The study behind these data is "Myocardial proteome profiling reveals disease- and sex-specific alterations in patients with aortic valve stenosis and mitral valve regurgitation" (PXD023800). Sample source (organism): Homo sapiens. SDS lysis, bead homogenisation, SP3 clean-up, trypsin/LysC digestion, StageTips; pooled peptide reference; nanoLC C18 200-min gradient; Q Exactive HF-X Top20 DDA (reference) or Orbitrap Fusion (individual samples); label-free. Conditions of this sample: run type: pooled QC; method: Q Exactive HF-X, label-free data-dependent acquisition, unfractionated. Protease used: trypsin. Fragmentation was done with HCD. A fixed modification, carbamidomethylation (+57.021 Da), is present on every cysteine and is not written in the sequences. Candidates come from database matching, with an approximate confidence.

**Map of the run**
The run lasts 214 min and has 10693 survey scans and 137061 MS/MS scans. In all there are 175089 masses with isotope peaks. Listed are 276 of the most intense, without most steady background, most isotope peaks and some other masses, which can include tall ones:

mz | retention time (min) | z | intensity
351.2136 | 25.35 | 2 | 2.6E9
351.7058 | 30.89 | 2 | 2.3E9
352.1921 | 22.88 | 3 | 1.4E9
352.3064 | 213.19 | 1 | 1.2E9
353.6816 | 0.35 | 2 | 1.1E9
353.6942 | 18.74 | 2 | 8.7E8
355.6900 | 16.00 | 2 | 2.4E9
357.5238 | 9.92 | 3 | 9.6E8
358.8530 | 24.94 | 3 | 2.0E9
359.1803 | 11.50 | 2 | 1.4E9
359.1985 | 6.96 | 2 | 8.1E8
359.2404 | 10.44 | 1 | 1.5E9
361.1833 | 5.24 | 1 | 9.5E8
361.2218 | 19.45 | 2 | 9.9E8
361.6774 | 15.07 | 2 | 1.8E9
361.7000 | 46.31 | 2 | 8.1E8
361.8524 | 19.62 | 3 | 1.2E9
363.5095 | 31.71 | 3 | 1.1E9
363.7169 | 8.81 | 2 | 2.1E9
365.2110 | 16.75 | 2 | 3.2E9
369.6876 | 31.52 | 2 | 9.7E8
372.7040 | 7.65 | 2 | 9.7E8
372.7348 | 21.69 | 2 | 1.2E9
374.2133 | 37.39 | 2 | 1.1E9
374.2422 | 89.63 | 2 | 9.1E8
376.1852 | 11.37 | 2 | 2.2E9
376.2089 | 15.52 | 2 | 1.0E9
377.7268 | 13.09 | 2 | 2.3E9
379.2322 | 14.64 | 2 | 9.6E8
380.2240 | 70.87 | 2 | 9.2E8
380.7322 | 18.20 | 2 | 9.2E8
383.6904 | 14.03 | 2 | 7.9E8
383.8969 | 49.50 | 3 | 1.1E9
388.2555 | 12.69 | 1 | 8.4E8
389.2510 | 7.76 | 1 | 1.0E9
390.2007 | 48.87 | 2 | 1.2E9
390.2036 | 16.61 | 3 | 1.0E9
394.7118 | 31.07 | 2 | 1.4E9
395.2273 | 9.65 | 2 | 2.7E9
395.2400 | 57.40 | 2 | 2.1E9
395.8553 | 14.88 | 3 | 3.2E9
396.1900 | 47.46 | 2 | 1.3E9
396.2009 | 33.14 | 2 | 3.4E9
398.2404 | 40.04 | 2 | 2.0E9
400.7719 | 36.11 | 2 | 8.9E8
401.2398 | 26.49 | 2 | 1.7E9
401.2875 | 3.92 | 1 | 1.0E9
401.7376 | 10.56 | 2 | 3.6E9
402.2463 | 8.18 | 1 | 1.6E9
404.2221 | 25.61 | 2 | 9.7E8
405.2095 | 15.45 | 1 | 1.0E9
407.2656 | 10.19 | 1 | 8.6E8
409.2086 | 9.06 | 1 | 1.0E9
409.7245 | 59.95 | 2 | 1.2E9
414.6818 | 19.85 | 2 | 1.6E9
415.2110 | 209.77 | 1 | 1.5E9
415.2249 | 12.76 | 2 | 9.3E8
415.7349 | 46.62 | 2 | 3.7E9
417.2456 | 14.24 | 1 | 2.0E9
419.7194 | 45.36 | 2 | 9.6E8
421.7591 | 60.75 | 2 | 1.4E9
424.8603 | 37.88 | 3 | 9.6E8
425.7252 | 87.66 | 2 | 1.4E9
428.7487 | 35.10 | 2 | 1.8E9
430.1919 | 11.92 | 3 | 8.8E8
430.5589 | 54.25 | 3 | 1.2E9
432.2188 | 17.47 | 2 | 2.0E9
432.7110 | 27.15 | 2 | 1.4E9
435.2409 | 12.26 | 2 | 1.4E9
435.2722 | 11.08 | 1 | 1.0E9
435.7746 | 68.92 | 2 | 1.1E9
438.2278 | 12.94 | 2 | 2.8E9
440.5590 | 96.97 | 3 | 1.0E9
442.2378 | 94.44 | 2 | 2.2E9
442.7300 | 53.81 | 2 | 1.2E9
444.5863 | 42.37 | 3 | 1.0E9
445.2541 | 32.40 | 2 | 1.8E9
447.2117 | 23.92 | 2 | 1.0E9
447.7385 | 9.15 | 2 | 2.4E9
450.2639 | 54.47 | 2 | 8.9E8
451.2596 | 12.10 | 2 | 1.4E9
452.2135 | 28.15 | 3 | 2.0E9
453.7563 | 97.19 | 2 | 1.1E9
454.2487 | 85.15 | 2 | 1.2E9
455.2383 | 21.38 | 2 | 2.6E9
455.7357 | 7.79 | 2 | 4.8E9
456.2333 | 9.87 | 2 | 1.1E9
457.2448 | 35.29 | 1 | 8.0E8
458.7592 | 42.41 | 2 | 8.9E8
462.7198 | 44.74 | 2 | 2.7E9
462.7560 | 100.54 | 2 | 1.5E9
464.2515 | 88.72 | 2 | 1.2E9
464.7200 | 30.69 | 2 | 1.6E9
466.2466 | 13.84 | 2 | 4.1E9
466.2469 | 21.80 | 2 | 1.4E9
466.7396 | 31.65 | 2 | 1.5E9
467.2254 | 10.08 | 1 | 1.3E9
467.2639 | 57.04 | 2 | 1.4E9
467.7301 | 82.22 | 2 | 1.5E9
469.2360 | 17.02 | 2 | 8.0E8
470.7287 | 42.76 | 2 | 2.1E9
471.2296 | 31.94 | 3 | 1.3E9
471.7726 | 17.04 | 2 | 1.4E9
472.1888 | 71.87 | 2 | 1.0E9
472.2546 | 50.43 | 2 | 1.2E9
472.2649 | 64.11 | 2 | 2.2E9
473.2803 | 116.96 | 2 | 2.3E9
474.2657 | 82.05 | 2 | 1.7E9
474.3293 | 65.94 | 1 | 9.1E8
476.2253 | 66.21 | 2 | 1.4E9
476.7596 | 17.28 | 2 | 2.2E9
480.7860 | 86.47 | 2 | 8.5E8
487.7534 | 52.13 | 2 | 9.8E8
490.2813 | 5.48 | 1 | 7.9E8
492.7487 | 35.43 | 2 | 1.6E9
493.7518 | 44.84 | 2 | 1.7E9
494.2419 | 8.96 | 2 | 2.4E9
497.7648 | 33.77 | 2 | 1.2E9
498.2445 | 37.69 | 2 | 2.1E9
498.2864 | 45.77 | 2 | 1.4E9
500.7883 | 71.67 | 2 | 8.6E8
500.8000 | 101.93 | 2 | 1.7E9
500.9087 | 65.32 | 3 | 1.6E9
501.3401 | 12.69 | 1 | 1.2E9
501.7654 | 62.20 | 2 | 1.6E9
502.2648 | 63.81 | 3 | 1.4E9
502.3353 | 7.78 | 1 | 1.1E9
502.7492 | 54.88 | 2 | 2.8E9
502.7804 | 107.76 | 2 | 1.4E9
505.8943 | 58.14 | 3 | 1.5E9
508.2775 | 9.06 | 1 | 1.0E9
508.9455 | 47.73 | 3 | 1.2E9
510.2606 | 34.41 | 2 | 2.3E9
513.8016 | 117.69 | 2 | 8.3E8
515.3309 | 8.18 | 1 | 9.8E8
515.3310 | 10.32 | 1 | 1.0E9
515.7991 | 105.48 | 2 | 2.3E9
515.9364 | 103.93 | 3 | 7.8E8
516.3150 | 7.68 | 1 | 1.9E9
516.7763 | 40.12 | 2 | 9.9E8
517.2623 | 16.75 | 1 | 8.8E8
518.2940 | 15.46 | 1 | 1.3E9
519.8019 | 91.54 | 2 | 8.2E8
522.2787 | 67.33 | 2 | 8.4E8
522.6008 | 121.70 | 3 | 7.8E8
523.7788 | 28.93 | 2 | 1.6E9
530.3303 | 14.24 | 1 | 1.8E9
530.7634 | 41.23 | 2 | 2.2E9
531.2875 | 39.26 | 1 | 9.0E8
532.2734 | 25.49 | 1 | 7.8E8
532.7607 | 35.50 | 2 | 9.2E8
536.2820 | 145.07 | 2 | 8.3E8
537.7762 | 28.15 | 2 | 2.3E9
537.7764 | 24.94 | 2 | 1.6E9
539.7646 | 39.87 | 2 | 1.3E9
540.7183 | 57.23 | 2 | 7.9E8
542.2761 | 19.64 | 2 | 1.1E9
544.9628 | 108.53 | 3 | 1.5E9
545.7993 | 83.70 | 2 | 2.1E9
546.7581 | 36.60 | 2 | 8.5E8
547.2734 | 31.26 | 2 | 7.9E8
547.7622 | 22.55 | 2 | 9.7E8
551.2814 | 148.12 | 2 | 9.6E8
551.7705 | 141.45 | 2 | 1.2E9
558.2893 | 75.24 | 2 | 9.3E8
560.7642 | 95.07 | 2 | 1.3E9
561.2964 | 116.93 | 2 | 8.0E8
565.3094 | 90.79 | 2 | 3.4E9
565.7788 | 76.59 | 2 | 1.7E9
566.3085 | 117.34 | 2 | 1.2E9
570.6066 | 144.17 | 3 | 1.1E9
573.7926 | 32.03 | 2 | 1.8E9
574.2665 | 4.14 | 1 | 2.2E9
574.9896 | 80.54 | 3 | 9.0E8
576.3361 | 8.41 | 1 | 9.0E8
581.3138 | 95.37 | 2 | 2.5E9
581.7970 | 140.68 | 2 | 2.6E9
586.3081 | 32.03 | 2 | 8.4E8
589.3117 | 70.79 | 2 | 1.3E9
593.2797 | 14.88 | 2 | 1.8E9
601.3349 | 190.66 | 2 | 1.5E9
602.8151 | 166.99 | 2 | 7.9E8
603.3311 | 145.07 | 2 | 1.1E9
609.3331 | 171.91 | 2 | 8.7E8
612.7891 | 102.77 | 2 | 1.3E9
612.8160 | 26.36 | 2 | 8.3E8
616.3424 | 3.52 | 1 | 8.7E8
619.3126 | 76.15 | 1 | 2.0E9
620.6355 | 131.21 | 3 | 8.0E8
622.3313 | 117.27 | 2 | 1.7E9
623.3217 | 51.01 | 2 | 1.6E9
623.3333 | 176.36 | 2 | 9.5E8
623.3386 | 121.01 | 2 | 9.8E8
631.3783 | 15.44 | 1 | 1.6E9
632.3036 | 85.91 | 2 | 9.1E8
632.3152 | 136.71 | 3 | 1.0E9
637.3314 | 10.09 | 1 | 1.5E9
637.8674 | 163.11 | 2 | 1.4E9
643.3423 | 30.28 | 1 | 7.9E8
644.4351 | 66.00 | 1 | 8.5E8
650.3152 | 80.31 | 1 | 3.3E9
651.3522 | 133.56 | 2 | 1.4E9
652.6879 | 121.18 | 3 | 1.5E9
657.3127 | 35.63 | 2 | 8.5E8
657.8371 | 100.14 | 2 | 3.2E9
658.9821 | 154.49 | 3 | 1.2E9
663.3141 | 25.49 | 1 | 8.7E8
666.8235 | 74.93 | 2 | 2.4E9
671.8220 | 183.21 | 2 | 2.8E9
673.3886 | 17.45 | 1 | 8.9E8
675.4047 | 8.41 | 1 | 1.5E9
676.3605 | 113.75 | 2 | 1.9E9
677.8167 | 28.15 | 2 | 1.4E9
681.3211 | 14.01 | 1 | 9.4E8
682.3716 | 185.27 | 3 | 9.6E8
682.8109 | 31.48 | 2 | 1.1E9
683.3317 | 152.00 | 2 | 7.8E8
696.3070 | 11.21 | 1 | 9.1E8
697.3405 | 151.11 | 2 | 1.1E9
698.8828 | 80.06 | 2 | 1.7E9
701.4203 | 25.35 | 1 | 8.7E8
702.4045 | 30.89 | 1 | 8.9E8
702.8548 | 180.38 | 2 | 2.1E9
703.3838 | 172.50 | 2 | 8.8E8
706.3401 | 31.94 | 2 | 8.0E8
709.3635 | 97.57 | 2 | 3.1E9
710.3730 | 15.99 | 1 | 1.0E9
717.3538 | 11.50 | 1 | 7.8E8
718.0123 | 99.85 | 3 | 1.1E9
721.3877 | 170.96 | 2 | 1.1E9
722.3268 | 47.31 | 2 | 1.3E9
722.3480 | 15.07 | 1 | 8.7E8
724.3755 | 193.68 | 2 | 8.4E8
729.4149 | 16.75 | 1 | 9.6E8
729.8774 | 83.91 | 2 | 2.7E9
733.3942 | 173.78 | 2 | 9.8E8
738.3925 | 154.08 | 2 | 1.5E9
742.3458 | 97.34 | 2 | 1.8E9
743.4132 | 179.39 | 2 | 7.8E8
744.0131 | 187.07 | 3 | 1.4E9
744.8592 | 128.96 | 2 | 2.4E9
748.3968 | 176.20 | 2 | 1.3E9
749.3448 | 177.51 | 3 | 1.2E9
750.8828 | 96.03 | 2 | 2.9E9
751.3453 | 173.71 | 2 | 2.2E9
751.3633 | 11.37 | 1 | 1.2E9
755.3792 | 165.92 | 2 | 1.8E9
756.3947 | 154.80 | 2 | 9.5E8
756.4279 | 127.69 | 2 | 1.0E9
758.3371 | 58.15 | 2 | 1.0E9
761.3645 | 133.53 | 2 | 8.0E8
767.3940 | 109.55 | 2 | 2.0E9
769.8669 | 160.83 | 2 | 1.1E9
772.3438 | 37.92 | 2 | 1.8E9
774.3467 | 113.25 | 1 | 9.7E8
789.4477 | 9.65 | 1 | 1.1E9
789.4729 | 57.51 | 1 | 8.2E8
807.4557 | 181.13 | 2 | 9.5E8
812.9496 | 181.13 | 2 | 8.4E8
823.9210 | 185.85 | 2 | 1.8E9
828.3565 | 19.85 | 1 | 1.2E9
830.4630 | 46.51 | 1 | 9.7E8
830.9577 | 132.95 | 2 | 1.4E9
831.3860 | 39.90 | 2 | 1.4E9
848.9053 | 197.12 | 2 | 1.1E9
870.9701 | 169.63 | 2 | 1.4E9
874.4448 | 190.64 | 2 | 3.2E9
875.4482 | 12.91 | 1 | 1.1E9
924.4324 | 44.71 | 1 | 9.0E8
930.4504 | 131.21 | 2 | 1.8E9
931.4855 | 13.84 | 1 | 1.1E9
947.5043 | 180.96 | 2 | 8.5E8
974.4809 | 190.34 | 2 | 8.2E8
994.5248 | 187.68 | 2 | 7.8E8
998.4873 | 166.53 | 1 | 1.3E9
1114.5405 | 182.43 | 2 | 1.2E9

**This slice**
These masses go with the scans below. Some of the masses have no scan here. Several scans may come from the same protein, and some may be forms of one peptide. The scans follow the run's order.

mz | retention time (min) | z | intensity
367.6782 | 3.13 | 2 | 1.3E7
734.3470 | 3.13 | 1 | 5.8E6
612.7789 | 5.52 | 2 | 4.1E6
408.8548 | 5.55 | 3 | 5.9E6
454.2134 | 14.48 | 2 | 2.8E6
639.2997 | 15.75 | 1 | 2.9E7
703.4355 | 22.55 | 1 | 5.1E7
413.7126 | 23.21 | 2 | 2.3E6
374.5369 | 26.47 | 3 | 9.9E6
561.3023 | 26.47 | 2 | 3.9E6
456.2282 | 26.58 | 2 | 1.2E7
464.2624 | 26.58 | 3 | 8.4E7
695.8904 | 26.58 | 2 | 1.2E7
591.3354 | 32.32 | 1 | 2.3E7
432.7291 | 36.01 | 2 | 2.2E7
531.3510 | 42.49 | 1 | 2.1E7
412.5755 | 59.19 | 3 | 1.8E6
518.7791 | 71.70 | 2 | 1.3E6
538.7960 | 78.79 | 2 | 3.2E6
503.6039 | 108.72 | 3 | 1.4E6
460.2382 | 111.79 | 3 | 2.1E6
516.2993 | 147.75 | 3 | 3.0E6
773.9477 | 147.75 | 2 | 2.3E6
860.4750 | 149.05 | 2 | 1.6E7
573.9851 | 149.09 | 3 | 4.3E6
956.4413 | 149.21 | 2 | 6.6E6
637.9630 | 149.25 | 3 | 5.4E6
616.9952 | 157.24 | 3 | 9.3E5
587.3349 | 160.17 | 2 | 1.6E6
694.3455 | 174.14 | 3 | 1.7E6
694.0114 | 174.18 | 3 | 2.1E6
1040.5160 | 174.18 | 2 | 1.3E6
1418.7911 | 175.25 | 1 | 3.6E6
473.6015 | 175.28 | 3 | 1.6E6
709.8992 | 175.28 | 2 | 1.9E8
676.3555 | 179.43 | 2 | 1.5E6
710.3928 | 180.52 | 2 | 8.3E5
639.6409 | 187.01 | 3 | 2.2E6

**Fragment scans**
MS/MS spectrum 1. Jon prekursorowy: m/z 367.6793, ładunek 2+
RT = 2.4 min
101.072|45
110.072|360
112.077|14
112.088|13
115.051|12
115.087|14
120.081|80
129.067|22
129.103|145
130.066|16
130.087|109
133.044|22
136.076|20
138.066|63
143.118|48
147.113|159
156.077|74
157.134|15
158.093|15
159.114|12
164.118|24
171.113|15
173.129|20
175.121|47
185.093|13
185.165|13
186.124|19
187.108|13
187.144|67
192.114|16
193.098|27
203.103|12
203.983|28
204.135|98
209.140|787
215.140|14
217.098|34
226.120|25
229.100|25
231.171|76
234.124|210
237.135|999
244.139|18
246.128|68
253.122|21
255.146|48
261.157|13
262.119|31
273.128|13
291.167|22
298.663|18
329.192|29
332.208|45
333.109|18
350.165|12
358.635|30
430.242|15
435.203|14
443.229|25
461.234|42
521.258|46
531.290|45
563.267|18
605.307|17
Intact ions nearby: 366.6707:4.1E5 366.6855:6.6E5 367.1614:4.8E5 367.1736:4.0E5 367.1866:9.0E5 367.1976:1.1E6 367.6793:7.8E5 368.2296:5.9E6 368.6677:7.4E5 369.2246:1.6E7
Best hit: CLAEGGK
Chance of being right: 90%
Protein: von Willebrand factor (VWF, P04275)
Ions assigned: 129.103 is y1-H2O; 130.087 is y1-NH3; 133.044 is a1; 147.113 is y1; 186.124 is y2-H2O; 187.108 is y2-NH3; 204.135 is y2; 246.128 is a2; 261.157 is y3; 443.229 is y5-H2O; 461.234 is y5

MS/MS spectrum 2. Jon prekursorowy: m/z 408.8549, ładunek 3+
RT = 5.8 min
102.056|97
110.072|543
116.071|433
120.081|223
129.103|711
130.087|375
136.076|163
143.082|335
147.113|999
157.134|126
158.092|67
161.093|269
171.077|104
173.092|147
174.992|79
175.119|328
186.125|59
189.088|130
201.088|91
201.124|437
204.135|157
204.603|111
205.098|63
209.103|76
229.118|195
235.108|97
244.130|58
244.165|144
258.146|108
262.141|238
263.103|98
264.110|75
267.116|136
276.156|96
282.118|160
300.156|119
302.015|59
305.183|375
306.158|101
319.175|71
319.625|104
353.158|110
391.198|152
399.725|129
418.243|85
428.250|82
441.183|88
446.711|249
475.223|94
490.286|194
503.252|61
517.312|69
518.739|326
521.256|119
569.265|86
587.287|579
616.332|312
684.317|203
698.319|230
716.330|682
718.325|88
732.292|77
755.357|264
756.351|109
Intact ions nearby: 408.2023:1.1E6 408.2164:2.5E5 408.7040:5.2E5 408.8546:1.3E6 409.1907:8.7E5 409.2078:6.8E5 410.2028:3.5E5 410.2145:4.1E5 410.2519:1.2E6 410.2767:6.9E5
Best hit: STSGHAYTDTGK
Chance of being right: 99%
Protein: Non-selective voltage-gated ion channel VDAC3 (VDAC3, Q9Y277)
Ions assigned: 110.072 is immonium H; 129.103 is y1-H2O; 130.087 is y1-NH3; 136.076 is immonium Y; 147.113 is y1; 161.093 is a2; 171.077 is b2-H2O; 186.125 is y2-H2O; 189.088 is b2; 204.135 is y2; 264.110 is int. SGH-H2O; 282.118 is int. SGH; 305.183 is y3; 353.158 is int. SGHA; 446.711 is y8 2+; 475.223 is y9 2+; 503.252 is y5-H2O; 518.739 is y10 2+; 521.256 is y5; 569.265 is y11 2+; 684.317 is y6; 755.357 is y7

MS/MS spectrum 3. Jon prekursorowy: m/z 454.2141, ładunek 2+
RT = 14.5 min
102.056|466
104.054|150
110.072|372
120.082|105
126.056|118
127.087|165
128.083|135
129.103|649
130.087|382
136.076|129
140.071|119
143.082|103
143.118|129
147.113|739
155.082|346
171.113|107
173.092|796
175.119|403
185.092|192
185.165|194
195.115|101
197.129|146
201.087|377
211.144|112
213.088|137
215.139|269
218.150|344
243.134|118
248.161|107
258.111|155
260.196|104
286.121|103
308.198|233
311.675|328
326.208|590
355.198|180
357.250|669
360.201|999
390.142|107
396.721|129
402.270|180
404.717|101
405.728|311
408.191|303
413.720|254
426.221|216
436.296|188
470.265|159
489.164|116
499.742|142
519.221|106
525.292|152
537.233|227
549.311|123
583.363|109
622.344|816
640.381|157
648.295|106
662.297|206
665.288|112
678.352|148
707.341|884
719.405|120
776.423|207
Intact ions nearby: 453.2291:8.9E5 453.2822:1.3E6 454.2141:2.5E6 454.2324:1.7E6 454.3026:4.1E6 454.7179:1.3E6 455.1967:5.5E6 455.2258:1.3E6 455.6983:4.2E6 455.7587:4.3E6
Best hit: AEGLECTK
Chance of being right: 99%
Protein: von Willebrand factor (VWF, P04275)
Ions assigned: 102.056 is immonium E; 129.103 is y1-H2O; 130.087 is y1-NH3; 147.113 is y1; 173.092 is a2; 201.087 is b2; 248.161 is y2; 258.111 is b3; 408.191 is y3; 519.221 is y4-H2O; 537.233 is y4; 707.341 is y6

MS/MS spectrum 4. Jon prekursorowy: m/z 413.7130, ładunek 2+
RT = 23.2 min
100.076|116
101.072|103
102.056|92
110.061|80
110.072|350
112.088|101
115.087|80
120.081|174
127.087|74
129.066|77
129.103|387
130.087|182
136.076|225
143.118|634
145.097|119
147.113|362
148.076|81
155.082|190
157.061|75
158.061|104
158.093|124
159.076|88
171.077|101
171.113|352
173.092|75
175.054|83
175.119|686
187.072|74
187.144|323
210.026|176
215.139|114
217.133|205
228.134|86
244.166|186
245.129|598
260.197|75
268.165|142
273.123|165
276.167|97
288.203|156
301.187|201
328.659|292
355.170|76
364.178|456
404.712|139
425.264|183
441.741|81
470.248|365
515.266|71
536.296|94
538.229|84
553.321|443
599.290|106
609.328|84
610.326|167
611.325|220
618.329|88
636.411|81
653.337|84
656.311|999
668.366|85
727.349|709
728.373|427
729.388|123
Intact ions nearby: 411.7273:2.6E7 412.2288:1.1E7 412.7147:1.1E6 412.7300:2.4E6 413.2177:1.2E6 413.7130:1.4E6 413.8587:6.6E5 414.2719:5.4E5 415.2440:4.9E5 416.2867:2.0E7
Best hit: VAGEGHTR
Chance of being right: 99%
Protein: Alanine aminotransferase 1 (GPT, P24298)
Ions assigned: 101.072 is int. AG-CO; 102.056 is immonium E; 110.072 is immonium H; 112.088 is immonium R-NH3; 129.066 is int. AG; 143.118 is a2; 158.093 is y1-NH3; 159.076 is int. GE-CO; 171.113 is b2; 175.119 is y1; 187.072 is int. GE; 228.134 is b3; 276.167 is y2; 328.659 is y6 2+; 355.170 is y7-H2O 2+; 364.178 is y7 2+; 470.248 is y4; 599.290 is y5; 656.311 is y6; 727.349 is y7

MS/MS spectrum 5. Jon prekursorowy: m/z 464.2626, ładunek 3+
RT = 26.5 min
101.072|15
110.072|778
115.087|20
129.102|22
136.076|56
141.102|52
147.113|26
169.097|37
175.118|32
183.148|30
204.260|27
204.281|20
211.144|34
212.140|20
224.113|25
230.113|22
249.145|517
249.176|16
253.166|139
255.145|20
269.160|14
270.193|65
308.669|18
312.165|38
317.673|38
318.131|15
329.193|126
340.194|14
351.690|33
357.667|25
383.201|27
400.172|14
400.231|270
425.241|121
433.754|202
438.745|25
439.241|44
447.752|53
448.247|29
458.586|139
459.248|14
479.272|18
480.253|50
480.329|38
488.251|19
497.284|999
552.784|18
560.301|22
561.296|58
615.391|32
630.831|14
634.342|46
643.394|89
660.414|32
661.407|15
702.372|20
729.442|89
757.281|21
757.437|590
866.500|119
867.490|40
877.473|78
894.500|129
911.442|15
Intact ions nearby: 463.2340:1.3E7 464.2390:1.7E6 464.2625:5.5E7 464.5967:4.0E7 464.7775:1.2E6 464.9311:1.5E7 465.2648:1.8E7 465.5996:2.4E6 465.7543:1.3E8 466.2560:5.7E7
Best hit: LRPLYNHPAGPR
Chance of being right: 99%
Protein: Mitochondrial pyruvate carrier 2 (MPC2, O95563)
Ions assigned: 110.072 is immonium H; 136.076 is immonium Y; 141.102 is int. PA-CO; 169.097 is int. PA; 175.118 is y1; 183.148 is int. PL-CO; 211.144 is int. PL; 249.145 is y5 2+; 253.166 is b2-NH3; 255.145 is y2-NH3; 270.193 is b2; 312.165 is y3-NH3; 317.673 is y6 2+; 329.193 is y3; 383.201 is y4-NH3; 400.231 is y4; 438.745 is b7-H2O 2+; 439.241 is b7-NH3 2+; 447.752 is b7 2+; 458.586 is parent-NH3 3+; 480.253 is y5-NH3; 480.329 is b4; 488.251 is int. PLYN; 497.284 is y5; 552.784 is y10-NH3 2+; 561.296 is y10 2+; 630.831 is y11-NH3 2+; 634.342 is y6; 643.394 is b5; 729.442 is a6; 757.437 is b6; 866.500 is a7; 877.473 is b7-NH3; 894.500 is b7; 911.442 is y8

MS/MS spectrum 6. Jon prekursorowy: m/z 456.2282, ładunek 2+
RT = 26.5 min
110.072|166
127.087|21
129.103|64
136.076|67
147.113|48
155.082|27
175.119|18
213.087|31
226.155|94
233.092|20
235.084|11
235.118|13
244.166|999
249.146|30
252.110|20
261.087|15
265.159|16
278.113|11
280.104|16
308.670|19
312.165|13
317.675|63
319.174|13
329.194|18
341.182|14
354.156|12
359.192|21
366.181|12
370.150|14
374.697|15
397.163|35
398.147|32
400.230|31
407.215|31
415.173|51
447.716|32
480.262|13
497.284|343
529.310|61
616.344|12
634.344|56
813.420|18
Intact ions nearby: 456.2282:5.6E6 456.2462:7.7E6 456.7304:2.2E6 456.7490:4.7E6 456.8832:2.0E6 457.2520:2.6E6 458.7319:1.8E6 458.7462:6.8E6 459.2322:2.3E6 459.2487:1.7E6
Compared with scan 5, the neutral mass is about 479.32 Da lighter. The two peak together, so the shorter may have broken off the longer in the ion source. The peaks in common include scan 5's y1, y3, y4, y5, y5 2+, y6 and y6 2+. Moved by the same mass: that scan's b6 to 278.113 (b2 here), b7 to 415.173 (b3 here).
Best hit: YNHPAGPR
Chance of being right: 99%
Protein: Mitochondrial pyruvate carrier 2 (MPC2, O95563)
Ions assigned: 110.072 is immonium H; 136.076 is immonium Y; 175.119 is y1; 249.146 is y5 2+; 261.087 is b2-NH3; 278.113 is b2; 312.165 is y3-NH3; 317.675 is y6 2+; 329.194 is y3; 366.181 is y7-NH3 2+; 374.697 is y7 2+; 397.163 is b3-H2O; 398.147 is b3-NH3; 400.230 is y4; 415.173 is b3; 447.716 is parent-NH3 2+; 480.262 is y5-NH3; 497.284 is y5; 634.344 is y6

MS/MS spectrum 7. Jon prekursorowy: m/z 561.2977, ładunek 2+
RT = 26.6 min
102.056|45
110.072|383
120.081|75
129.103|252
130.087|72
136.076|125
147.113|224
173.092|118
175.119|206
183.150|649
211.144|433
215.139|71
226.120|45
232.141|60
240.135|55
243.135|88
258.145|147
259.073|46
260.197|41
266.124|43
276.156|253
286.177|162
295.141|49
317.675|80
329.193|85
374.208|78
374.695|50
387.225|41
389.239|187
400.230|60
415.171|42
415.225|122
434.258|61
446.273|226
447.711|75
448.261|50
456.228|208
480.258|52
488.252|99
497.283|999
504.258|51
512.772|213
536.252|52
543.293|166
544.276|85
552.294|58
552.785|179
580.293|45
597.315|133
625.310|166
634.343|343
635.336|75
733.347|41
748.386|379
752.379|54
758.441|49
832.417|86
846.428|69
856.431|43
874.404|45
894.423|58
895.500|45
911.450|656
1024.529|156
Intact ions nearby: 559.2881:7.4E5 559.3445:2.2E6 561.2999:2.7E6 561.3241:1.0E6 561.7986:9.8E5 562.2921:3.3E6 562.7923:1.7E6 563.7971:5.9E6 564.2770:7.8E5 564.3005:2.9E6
Relative to scan 6, the neutral mass is about 210.14 Da heavier. The peaks in common include scan 6's y1, y3, y4, y5, y6, y6 2+ and y7 2+. Moved by the same mass: scan 6's b2 to 488.252 (b4 here), b3 to 625.310 (b5 here).
Best hit: PLYNHPAGPR
Chance of being right: 99%
Protein: Mitochondrial pyruvate carrier 2 (MPC2, O95563)
Ions assigned: 110.072 is immonium H; 136.076 is immonium Y; 175.119 is y1; 183.150 is a2; 211.144 is b2; 226.120 is int. PAG; 317.675 is y6 2+; 329.193 is y3; 374.208 is b3; 374.695 is y7 2+; 400.230 is y4; 415.171 is int. YNH; 447.711 is y8-NH3 2+; 456.228 is y8 2+; 480.258 is y5-NH3; 488.252 is b4; 497.283 is y5; 504.258 is y9-NH3 2+; 512.772 is y9 2+; 552.294 is parent-H2O 2+; 552.785 is parent-NH3 2+; 597.315 is a5; 625.310 is b5; 634.343 is y6; 748.386 is y7; 832.417 is b8-H2O; 894.423 is y8-NH3; 911.450 is y8; 1024.529 is y9

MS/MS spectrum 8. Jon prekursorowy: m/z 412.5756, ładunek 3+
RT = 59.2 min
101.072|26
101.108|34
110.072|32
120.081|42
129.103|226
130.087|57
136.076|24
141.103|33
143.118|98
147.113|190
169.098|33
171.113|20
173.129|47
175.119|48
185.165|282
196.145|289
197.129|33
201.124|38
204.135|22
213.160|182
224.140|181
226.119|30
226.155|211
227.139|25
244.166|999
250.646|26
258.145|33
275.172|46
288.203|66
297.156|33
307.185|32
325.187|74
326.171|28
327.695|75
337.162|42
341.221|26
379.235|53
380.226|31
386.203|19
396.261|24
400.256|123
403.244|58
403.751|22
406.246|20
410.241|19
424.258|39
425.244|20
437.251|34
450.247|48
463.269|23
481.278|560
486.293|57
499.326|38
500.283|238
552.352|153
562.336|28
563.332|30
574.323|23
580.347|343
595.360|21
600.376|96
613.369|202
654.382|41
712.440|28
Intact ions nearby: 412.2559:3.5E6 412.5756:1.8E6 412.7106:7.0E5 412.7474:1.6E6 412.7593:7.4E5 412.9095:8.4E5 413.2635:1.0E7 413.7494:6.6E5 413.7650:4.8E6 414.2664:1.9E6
Best hit: AHQILVLQEGK
Chance of being right: 90%
Protein: Antigen peptide transporter 2 (TAP2, Q03519)
Ions assigned: 101.072 is immonium Q; 101.108 is immonium K; 110.072 is immonium H; 129.103 is y1-H2O; 130.087 is y1-NH3; 147.113 is y1; 204.135 is y2; 337.162 is b3; 450.247 is b4; 563.332 is b5; 574.323 is y5

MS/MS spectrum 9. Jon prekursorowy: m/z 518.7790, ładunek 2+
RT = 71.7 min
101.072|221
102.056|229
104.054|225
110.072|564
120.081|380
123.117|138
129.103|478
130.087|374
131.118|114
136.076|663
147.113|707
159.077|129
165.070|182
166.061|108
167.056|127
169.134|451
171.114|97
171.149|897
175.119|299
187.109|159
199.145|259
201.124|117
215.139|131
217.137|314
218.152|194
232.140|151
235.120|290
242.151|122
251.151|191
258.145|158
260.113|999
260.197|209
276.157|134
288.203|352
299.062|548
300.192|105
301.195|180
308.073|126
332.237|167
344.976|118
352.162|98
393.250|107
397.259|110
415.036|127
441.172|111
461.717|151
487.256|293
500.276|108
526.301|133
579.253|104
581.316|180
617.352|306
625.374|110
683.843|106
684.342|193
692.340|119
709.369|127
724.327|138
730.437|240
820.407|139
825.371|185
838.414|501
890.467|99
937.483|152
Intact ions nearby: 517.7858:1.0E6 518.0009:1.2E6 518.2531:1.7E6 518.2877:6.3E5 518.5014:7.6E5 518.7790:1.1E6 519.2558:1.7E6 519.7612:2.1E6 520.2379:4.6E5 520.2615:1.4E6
Best hit: VVEQGMFVK
Chance of being right: 99%
Protein: Ubiquitin carboxyl-terminal hydrolase 15 (USP15, Q9Y4E8)
Ions assigned: 101.072 is immonium Q; 102.056 is immonium E; 104.054 is immonium M; 120.081 is immonium F; 129.103 is y1-H2O; 130.087 is y1-NH3; 147.113 is y1; 171.149 is a2; 199.145 is b2; 300.192 is a3; 393.250 is y3; 581.316 is y5; 692.340 is y6-NH3; 709.369 is y6; 820.407 is y7-H2O; 838.414 is y7; 937.483 is y8

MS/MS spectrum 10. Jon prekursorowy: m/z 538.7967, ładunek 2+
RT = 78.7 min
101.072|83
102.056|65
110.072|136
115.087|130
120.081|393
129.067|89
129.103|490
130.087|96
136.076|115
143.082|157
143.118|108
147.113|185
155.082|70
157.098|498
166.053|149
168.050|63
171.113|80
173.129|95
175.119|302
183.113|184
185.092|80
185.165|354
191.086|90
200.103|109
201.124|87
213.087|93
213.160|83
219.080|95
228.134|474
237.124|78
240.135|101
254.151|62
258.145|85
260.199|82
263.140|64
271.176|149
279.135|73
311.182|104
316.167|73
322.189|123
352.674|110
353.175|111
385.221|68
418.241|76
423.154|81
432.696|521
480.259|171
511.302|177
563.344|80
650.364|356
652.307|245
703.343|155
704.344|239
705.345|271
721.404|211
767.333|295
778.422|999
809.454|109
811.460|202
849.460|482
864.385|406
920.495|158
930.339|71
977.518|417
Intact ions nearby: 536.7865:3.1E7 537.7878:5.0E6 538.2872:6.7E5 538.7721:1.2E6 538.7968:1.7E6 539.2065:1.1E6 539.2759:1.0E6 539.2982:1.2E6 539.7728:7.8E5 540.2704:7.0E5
Best hit: VGAAGASQLFR
Chance of being right: 99%
Protein: Mitochondrial pyruvate carrier 2 (MPC2, O95563)
Ions assigned: 101.072 is immonium Q; 115.087 is int. AA-CO; 120.081 is immonium F; 129.067 is int. GA; 129.103 is a2; 143.082 is int. AA; 157.098 is b2; 175.119 is y1; 200.103 is int. GAA; 228.134 is b3; 322.189 is y2; 418.241 is y3-NH3; 480.259 is y10-H2O 2+; 650.364 is y5; 721.404 is y6; 778.422 is y7; 849.460 is y8; 920.495 is y9; 977.518 is y10

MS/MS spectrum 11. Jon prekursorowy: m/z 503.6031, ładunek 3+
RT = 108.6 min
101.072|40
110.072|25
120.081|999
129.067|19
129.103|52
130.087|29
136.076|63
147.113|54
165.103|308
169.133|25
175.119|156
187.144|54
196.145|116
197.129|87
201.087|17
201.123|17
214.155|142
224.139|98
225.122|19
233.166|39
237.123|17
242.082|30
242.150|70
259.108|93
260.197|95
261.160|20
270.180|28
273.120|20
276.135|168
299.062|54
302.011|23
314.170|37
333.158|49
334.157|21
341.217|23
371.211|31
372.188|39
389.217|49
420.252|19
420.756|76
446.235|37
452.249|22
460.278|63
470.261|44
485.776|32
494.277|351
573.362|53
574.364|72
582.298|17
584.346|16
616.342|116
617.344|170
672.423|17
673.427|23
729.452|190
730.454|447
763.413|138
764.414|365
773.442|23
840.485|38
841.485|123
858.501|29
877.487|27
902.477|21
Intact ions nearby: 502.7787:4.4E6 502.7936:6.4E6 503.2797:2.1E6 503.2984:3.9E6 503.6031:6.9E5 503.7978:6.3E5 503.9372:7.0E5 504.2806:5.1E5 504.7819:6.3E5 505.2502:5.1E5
Best hit: none found

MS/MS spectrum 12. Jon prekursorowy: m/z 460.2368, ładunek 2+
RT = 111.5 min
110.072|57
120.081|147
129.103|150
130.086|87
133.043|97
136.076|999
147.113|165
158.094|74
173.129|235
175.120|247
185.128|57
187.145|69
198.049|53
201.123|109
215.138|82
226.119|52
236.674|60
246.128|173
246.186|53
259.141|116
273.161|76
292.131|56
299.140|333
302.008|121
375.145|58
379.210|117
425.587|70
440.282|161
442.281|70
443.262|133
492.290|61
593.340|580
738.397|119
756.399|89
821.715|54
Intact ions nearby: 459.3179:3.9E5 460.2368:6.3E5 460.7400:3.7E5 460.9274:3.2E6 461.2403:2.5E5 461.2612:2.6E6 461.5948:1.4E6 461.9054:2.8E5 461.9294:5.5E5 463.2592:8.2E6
Best hit: YYTLFGR
Chance of being right: 90%
Protein: Bifunctional glutamate/proline--tRNA ligase (EPRS1, P07814)
Ions assigned: 120.081 is immonium F; 136.076 is immonium Y; 158.094 is y1-NH3; 175.120 is y1; 187.145 is int. TL-CO; 215.138 is int. TL; 299.140 is a2; 379.210 is y3; 492.290 is y4; 593.340 is y5; 738.397 is y6-H2O; 756.399 is y6

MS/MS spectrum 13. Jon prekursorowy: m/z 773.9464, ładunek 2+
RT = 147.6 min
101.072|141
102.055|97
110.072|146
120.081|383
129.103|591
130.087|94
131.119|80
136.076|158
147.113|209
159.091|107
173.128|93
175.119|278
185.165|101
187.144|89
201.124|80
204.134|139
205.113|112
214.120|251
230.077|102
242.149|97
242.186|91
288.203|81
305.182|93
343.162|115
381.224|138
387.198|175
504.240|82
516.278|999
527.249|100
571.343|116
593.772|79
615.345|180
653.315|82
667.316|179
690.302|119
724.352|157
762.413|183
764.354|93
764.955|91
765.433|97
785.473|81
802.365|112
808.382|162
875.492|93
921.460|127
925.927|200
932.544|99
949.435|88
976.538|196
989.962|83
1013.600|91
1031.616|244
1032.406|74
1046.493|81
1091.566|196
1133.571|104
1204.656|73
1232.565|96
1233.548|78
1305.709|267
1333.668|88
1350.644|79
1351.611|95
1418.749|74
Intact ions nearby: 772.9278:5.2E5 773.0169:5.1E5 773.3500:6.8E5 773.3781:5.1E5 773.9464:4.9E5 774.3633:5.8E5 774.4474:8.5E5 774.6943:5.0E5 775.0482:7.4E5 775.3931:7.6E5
Best hit: KLTLDTIFVPNTGK
Chance of being right: 99%
Protein: Non-selective voltage-gated ion channel VDAC3 (VDAC3, Q9Y277)
Ions assigned: 120.081 is immonium F; 129.103 is y1-H2O; 130.087 is y1-NH3; 147.113 is y1; 204.134 is y2; 242.186 is b2; 305.182 is y3; 516.278 is y5; 571.343 is b5; 615.345 is y6; 762.413 is y7; 765.433 is parent-NH3 2+; 785.473 is b7; 875.492 is y8; 932.544 is b8; 976.538 is y9; 1013.600 is b9-H2O; 1031.616 is b9; 1091.566 is y10; 1204.656 is y11; 1305.709 is y12

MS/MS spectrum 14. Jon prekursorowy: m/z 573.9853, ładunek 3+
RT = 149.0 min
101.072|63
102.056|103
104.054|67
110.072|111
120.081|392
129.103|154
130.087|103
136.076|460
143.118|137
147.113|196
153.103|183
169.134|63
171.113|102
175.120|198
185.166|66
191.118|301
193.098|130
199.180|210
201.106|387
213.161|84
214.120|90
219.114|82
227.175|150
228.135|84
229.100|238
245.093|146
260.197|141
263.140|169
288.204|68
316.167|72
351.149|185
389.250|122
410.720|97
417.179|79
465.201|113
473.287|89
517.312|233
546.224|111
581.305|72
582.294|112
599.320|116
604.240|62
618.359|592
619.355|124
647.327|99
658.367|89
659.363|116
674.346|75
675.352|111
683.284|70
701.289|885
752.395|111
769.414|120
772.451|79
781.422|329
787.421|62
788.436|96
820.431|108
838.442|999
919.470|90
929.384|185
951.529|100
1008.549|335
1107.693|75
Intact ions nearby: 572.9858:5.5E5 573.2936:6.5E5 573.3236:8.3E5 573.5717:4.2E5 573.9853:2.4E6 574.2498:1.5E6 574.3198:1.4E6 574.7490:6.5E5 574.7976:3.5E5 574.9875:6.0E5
Best hit: VNNASLIGLGYTQTLR
Chance of being right: 99%
Protein: Non-selective voltage-gated ion channel VDAC3 (VDAC3, Q9Y277)
Ions assigned: 101.072 is immonium Q; 136.076 is immonium Y; 175.120 is y1; 214.120 is b2; 228.135 is int. GLG; 288.204 is y2; 389.250 is y3; 410.720 is y7-H2O 2+; 517.312 is y4; 581.305 is b6-H2O; 582.294 is b6-NH3; 599.320 is b6; 618.359 is y5; 752.395 is b8-NH3; 769.414 is b8; 781.422 is y6; 820.431 is y7-H2O; 838.442 is y7; 951.529 is y8; 1008.549 is y9

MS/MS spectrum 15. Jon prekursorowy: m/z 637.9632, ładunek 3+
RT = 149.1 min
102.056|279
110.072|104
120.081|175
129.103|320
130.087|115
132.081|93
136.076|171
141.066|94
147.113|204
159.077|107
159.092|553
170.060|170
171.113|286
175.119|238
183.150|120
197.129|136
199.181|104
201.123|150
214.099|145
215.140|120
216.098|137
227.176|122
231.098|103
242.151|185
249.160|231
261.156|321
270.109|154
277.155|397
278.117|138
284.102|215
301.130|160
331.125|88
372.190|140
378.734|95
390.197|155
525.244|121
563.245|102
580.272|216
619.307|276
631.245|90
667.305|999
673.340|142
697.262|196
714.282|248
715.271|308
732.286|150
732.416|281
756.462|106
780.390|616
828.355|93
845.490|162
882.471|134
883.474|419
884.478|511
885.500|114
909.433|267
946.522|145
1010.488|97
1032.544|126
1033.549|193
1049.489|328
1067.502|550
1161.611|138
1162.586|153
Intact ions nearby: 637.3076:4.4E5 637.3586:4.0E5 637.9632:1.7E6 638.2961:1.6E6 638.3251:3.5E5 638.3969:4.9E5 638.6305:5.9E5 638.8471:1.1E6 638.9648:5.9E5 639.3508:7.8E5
Best hit: WNTDNTLGTEISW(kyn)ENK
Chance of being right: 90%
Protein: Non-selective voltage-gated ion channel VDAC3 (VDAC3, Q9Y277)
Ions assigned: 102.056 is immonium E; 129.103 is y1-H2O; 130.087 is y1-NH3; 141.066 is int. GT-H2O; 147.113 is y1; 159.077 is int. GT; 159.092 is immonium W; 171.113 is int. LG; 197.129 is int. TL-H2O; 201.123 is int. IS; 215.140 is int. TL; 216.098 is int. NT; 231.098 is int. TE; 261.156 is y2; 284.102 is b2-NH3; 301.130 is b2; 331.125 is int. NTD; 372.190 is y3-H2O; 390.197 is y3; 525.244 is y9-H2O 2+; 563.245 is y4-NH3; 580.272 is y4; 631.245 is b5; 667.305 is y5; 714.282 is b6-H2O; 715.271 is b6-NH3; 780.390 is y6; 828.355 is b7-NH3; 909.433 is y7; 1010.488 is y8; 1049.489 is y9-H2O; 1067.502 is y9

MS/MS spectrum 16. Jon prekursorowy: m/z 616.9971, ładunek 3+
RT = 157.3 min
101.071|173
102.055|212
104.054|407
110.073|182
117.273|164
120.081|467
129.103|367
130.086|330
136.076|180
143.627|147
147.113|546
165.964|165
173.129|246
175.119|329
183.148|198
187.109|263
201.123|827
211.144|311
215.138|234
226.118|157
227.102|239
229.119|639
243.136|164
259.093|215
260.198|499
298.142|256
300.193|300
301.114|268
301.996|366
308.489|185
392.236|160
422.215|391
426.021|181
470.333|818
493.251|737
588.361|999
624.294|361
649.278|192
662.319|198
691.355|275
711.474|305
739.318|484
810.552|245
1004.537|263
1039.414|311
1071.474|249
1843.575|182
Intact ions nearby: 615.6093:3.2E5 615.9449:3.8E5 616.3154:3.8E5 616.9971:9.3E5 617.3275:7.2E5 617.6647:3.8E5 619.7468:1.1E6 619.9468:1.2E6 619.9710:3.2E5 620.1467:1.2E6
Best hit: HGAGVAMDGQDVQLPLLK
Chance of being right: 90%
Protein: von Willebrand factor (VWF, P04275)
Ions assigned: 101.071 is immonium Q; 104.054 is immonium M; 110.073 is immonium H; 129.103 is y1-H2O; 130.086 is y1-NH3; 147.113 is y1; 260.198 is y2; 301.114 is int. DGQ; 422.215 is b5; 470.333 is y4; 493.251 is b6; 624.294 is b7; 711.474 is y6; 739.318 is b8; 810.552 is y7; 1039.414 is b11

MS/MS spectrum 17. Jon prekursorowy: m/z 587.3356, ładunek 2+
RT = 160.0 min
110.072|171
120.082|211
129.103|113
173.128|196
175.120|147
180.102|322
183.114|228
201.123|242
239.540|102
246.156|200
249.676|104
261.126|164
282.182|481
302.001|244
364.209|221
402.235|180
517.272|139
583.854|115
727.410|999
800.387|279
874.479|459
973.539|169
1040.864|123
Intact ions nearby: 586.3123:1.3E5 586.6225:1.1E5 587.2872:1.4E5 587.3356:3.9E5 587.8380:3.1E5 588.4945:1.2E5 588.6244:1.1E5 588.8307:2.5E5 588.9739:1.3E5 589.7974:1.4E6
Best hit: VTVFPIGIGDR
Chance of being right: 95%
Protein: von Willebrand factor (VWF, P04275)
Ions assigned: 120.082 is immonium F; 173.128 is a2; 175.120 is y1; 183.114 is b2-H2O; 201.123 is b2; 282.182 is b3-H2O; 364.209 is y7 2+; 517.272 is y5; 727.410 is y7; 874.479 is y8; 973.539 is y9

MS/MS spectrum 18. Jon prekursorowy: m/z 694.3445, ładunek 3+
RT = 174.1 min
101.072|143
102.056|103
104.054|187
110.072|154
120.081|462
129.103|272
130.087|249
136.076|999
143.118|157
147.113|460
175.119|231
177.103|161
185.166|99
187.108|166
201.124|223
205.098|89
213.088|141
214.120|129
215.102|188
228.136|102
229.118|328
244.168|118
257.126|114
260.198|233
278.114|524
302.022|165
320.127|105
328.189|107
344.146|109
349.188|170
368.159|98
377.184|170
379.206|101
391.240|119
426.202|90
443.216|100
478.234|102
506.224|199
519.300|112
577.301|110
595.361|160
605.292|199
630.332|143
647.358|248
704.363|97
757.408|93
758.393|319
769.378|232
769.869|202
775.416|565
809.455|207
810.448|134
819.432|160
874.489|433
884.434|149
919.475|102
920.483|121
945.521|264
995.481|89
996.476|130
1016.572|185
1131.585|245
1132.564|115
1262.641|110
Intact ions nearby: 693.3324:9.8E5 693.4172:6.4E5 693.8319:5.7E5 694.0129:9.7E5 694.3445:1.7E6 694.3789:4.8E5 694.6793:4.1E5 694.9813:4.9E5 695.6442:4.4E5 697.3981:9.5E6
Best hit: GGYVEVVNMDAAVQQQMLK at M+1
Chance of being right: 90%
Alternative assignments: GGYVEVVN(deam)MDAAVQQQMLK [10%]
The 1 Da shift has two readings: isotope or deamidation.
Protein: Alanine aminotransferase 1 (GPT, P24298)
Ions assigned, taking the likeliest candidate: 101.072 is immonium Q; 102.056 is immonium E; 104.054 is immonium M; 129.103 is y1-H2O; 130.087 is y1-NH3; 136.076 is immonium Y; 147.113 is y1; 201.124 is int. VE-CO; 214.120 is int. VN; 228.136 is int. VQ; 229.118 is int. VE; 257.126 is int. QQ; 260.198 is y2; 278.114 is b3; 328.189 is int. VEV; 349.188 is a4; 377.184 is b4; 391.240 is y3; 478.234 is a5; 506.224 is b5; 519.300 is y4; 577.301 is a6; 605.292 is b6; 630.332 is y5-NH3; 647.358 is y5; 704.363 is b7; 758.393 is y6-NH3; 775.416 is y6; 874.489 is y7; 945.521 is y8; 1131.585 is y10; 1262.641 is y11

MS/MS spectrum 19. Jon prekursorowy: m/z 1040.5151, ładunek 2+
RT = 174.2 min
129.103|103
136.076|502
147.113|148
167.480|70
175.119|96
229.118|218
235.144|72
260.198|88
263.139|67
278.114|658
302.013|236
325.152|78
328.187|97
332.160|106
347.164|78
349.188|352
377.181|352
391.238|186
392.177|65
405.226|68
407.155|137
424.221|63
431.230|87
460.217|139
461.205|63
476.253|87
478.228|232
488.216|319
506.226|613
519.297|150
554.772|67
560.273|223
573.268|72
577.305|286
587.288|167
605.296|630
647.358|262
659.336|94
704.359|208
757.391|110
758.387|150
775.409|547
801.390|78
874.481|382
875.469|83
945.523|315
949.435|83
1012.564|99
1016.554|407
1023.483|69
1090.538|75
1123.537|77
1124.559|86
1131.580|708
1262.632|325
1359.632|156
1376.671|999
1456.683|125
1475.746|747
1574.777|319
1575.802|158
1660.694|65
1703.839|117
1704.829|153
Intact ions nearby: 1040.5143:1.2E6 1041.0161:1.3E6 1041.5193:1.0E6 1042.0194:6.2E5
Best hit: GGYVEVVNMDAAVQQQMLK
Chance of being right: 99%
Protein: Alanine aminotransferase 1 (GPT, P24298)
Ions assigned: 129.103 is y1-H2O; 136.076 is immonium Y; 147.113 is y1; 229.118 is int. VE; 235.144 is int. YV-CO; 260.198 is y2; 263.139 is int. YV; 278.114 is b3; 328.187 is int. VEV; 349.188 is a4; 377.181 is b4; 391.238 is y3; 478.228 is a5; 488.216 is b5-H2O; 506.226 is b5; 519.297 is y4; 587.288 is b6-H2O; 605.296 is b6; 647.358 is y5; 704.359 is b7; 758.387 is y6-NH3; 775.409 is y6; 801.390 is b8-NH3; 874.481 is y7; 945.523 is y8; 949.435 is b9; 1016.554 is y9; 1131.580 is y10; 1262.632 is y11; 1359.632 is y12-NH3; 1376.671 is y12; 1475.746 is y13; 1574.777 is y14; 1703.839 is y15; 1704.829 is y15 isotope

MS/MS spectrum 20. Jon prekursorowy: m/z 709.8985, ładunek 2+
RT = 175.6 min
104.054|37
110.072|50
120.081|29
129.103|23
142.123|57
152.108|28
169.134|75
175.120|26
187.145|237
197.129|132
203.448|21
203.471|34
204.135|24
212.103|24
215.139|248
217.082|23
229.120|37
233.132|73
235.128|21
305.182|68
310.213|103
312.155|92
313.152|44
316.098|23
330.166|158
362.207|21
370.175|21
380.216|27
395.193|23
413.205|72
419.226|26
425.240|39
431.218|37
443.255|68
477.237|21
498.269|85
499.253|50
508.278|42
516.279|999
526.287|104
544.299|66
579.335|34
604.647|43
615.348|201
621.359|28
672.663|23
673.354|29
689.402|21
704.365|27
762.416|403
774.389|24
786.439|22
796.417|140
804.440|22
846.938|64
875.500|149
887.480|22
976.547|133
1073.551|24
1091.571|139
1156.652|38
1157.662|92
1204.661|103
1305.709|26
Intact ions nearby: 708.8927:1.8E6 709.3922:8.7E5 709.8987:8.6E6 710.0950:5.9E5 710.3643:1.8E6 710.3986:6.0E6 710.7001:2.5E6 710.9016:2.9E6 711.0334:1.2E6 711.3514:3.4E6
Against scan 13, this peptide measures about 128.10 Da lighter. The peaks in common include scan 13's y5, y6, y7, y8, y9, y10, y11 and y12. Moved by the same mass: that scan's b5 to 443.255 (b4 here).
Best hit: LTLDTIFVPNTGK
Chance of being right: 99%
Protein: Non-selective voltage-gated ion channel VDAC3 (VDAC3, Q9Y277)
Ions assigned: 120.081 is immonium F; 129.103 is y1-H2O; 187.145 is a2; 197.129 is b2-H2O; 204.135 is y2; 212.103 is int. PN; 215.139 is b2; 217.082 is int. DT; 229.120 is int. LD; 305.182 is y3; 310.213 is b3-H2O; 312.155 is int. TLD-H2O; 313.152 is int. PNT; 330.166 is int. TLD; 362.207 is int. TIF; 370.175 is int. PNTG; 419.226 is y4; 425.240 is b4-H2O; 431.218 is int. TLDT; 443.255 is b4; 477.237 is int. DTIF; 498.269 is y5-H2O; 499.253 is y5-NH3; 516.279 is y5; 526.287 is b5-H2O; 544.299 is b5; 615.348 is y6; 762.416 is y7; 786.439 is b7-H2O; 875.500 is y8; 976.547 is y9; 1091.571 is y10; 1204.661 is y11; 1305.709 is y12

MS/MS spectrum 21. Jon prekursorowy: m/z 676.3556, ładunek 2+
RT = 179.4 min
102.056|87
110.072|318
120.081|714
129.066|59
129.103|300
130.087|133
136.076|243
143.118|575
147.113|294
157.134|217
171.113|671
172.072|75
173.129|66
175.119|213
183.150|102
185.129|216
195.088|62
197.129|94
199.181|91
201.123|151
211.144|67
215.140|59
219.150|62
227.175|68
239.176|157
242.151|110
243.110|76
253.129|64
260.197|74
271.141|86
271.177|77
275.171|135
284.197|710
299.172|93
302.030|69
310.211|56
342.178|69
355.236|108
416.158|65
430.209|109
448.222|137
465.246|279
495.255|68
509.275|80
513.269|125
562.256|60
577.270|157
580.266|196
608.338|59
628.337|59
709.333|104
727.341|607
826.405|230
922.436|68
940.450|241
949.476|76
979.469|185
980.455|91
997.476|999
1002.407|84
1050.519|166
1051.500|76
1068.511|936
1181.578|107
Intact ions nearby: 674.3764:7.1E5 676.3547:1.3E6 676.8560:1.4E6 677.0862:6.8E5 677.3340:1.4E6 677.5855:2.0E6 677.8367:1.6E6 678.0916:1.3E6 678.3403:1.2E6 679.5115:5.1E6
Best hit: GLLAGNVFDW(kyn)GAK
Chance of being right: 90%
Protein: 4'-phosphopantetheine phosphatase (PANK4, Q9NVE7)
Ions assigned: 120.081 is immonium F; 129.066 is int. AG; 129.103 is y1-H2O; 130.087 is y1-NH3; 143.118 is a2; 147.113 is y1; 157.134 is int. LA-CO; 171.113 is b2; 172.072 is int. GN; 185.129 is int. LA; 199.181 is int. LL-CO; 201.123 is y2-NH3; 227.175 is int. LL; 242.151 is int. LAG; 243.110 is int. AGN; 271.141 is int. GNV; 275.171 is y3; 284.197 is b3; 342.178 is int. AGNV; 355.236 is b4; 448.222 is y4-NH3; 465.246 is y4; 509.275 is b6-NH3; 562.256 is y5-H2O; 608.338 is b7-NH3; 709.333 is y6-H2O; 727.341 is y6; 826.405 is y7; 922.436 is y8-H2O; 940.450 is y8; 979.469 is y9-H2O; 980.455 is y9-NH3; 997.476 is y9; 1068.511 is y10

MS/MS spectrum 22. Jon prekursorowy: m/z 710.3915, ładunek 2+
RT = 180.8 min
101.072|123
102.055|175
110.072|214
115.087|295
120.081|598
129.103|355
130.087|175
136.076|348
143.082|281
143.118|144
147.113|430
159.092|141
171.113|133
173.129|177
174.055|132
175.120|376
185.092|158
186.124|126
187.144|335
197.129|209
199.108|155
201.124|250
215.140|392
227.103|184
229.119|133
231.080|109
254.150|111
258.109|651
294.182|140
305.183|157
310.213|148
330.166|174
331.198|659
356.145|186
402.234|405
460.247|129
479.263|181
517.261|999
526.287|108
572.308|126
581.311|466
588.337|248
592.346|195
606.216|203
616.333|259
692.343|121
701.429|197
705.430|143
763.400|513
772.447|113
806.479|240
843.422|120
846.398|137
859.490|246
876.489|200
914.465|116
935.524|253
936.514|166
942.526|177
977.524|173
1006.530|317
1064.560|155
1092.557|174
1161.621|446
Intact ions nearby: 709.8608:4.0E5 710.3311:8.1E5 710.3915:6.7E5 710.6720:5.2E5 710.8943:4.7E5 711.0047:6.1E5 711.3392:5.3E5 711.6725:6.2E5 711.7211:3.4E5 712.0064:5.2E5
Relative to scan 20, this peptide measures about 0.99 Da heavier. Shared peaks include that scan's b2 and y3. Shifted by that mass: that scan's y5 to 517.261, y6 to 616.333, y7 to 763.400, y8 to 876.489, y9 to 977.524.
Best hit: LTLDTIFVPN(deam)TGK
Chance of being right: 98%
Protein: Non-selective voltage-gated ion channel VDAC3 (VDAC3, Q9Y277)
Ions assigned: 120.081 is immonium F; 129.103 is y1-H2O; 130.087 is y1-NH3; 147.113 is y1; 186.124 is y2-H2O; 187.144 is a2; 197.129 is b2-H2O; 215.140 is b2; 305.183 is y3; 310.213 is b3-H2O; 330.166 is int. TLD; 517.261 is y5; 526.287 is b5-H2O; 616.333 is y6; 763.400 is y7; 876.489 is y8; 977.524 is y9; 1092.557 is y10

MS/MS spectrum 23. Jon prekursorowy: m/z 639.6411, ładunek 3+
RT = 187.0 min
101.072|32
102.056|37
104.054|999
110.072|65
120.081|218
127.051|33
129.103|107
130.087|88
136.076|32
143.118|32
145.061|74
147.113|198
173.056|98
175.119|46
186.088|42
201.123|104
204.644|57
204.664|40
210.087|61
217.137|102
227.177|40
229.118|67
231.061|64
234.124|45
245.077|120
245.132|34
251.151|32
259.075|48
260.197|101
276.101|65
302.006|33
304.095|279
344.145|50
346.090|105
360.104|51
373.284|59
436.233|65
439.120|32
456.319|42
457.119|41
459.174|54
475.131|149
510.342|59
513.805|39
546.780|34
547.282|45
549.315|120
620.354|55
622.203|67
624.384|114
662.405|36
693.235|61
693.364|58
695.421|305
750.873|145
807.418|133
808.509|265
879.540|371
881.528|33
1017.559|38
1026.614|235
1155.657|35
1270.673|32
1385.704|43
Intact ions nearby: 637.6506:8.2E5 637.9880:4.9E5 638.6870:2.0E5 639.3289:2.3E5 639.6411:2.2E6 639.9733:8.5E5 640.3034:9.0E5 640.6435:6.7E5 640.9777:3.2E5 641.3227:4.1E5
Best hit: DGMLDDDEFALANHLIK
Chance of being right: 99%
Protein: EH domain-containing protein 3 (EHD3, Q9NZN3)
Ions assigned: 102.056 is immonium E; 104.054 is immonium M; 110.072 is immonium H; 120.081 is immonium F; 129.103 is y1-H2O; 130.087 is y1-NH3; 145.061 is a2; 147.113 is y1; 173.056 is b2; 186.088 is int. AN; 201.123 is int. LD-CO; 217.137 is int. ML-CO; 227.177 is int. LI; 229.118 is int. LD; 231.061 is int. DD; 245.077 is int. DE; 245.132 is int. ML; 251.151 is int. HL; 260.197 is y2; 276.101 is a3; 304.095 is b3; 344.145 is int. LDD; 346.090 is int. DDD; 360.104 is int. DDE; 373.284 is y3; 436.233 is int. LANH; 459.174 is int. LDDD; 475.131 is int. DDDE; 510.342 is y4; 513.805 is y9 2+; 624.384 is y5; 693.364 is y12 2+; 695.421 is y6; 750.873 is y13 2+; 807.418 is y14 2+; 808.509 is y7; 879.540 is y8; 1026.614 is y9; 1155.657 is y10; 1270.673 is y11; 1385.704 is y12

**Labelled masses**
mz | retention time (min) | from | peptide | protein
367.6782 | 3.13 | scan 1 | CLAEGGK | VWF
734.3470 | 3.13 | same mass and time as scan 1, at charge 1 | CLAEGGK | VWF
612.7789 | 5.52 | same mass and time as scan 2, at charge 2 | STSGHAYTDTGK | VDAC3
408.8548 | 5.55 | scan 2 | STSGHAYTDTGK | VDAC3
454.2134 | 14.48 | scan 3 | AEGLECTK | VWF
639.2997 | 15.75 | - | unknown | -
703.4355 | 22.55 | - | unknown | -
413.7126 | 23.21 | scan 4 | VAGEGHTR | GPT
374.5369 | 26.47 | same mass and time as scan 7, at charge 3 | PLYNHPAGPR | MPC2
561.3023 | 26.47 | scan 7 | PLYNHPAGPR | MPC2
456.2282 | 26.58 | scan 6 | YNHPAGPR | MPC2
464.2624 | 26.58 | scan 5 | LRPLYNHPAGPR | MPC2
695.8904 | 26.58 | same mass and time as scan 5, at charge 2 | LRPLYNHPAGPR | MPC2
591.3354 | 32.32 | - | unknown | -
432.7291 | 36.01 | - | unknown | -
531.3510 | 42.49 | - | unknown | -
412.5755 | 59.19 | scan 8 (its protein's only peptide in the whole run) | AHQILVLQEGK | TAP2 (rests on one peptide)
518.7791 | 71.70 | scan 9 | VVEQGMFVK | USP15
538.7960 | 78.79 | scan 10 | VGAAGASQLFR | MPC2
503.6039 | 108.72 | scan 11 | unknown | -
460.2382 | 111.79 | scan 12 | YYTLFGR | EPRS1
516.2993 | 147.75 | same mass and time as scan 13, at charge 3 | KLTLDTIFVPNTGK | VDAC3
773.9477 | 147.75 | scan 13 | KLTLDTIFVPNTGK | VDAC3
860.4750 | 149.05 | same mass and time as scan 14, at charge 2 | VNNASLIGLGYTQTLR | VDAC3
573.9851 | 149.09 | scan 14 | VNNASLIGLGYTQTLR | VDAC3
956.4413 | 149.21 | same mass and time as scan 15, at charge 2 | WNTDNTLGTEISW(kyn)ENK | VDAC3
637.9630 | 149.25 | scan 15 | WNTDNTLGTEISW(kyn)ENK | VDAC3
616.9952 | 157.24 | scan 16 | HGAGVAMDGQDVQLPLLK | VWF
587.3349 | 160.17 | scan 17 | VTVFPIGIGDR | VWF
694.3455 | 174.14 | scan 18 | GGYVEVVNMDAAVQQQMLK at M+1 | GPT
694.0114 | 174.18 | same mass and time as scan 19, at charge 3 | GGYVEVVNMDAAVQQQMLK | GPT
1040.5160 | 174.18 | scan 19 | GGYVEVVNMDAAVQQQMLK | GPT
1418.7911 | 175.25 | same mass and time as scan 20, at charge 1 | LTLDTIFVPNTGK | VDAC3
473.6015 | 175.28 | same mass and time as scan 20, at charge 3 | LTLDTIFVPNTGK | VDAC3
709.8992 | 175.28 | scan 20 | LTLDTIFVPNTGK | VDAC3
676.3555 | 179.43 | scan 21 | GLLAGNVFDW(kyn)GAK | PANK4
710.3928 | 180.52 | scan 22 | LTLDTIFVPN(deam)TGK | VDAC3
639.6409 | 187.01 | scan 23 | DGMLDDDEFALANHLIK | EHD3

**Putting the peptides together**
- Scans 1, 3, 16 and 17: 4 peptides of von Willebrand factor (VWF, P04275). These scans cover residues 460-477, 783-790, 1820-1830 and 2701-2707 of its 2813 residues.
- Scans 2, 13, 14, 15, 20 and 22: 5 peptides of Non-selective voltage-gated ion channel VDAC3 (VDAC3, Q9Y277). These scans cover residues 42-53, 75-90, 96-109 and 237-252 of its 283 residues.
- Scans 4, 18 and 19: 2 peptides of Alanine aminotransferase 1 (GPT, P24298). These scans cover residues 172-179 and 324-342 of its 496 residues.
- Scans 5, 6, 7 and 10: 4 peptides of Mitochondrial pyruvate carrier 2 (MPC2, O95563). These scans cover residues 28-39 and 103-113 of its 127 residues.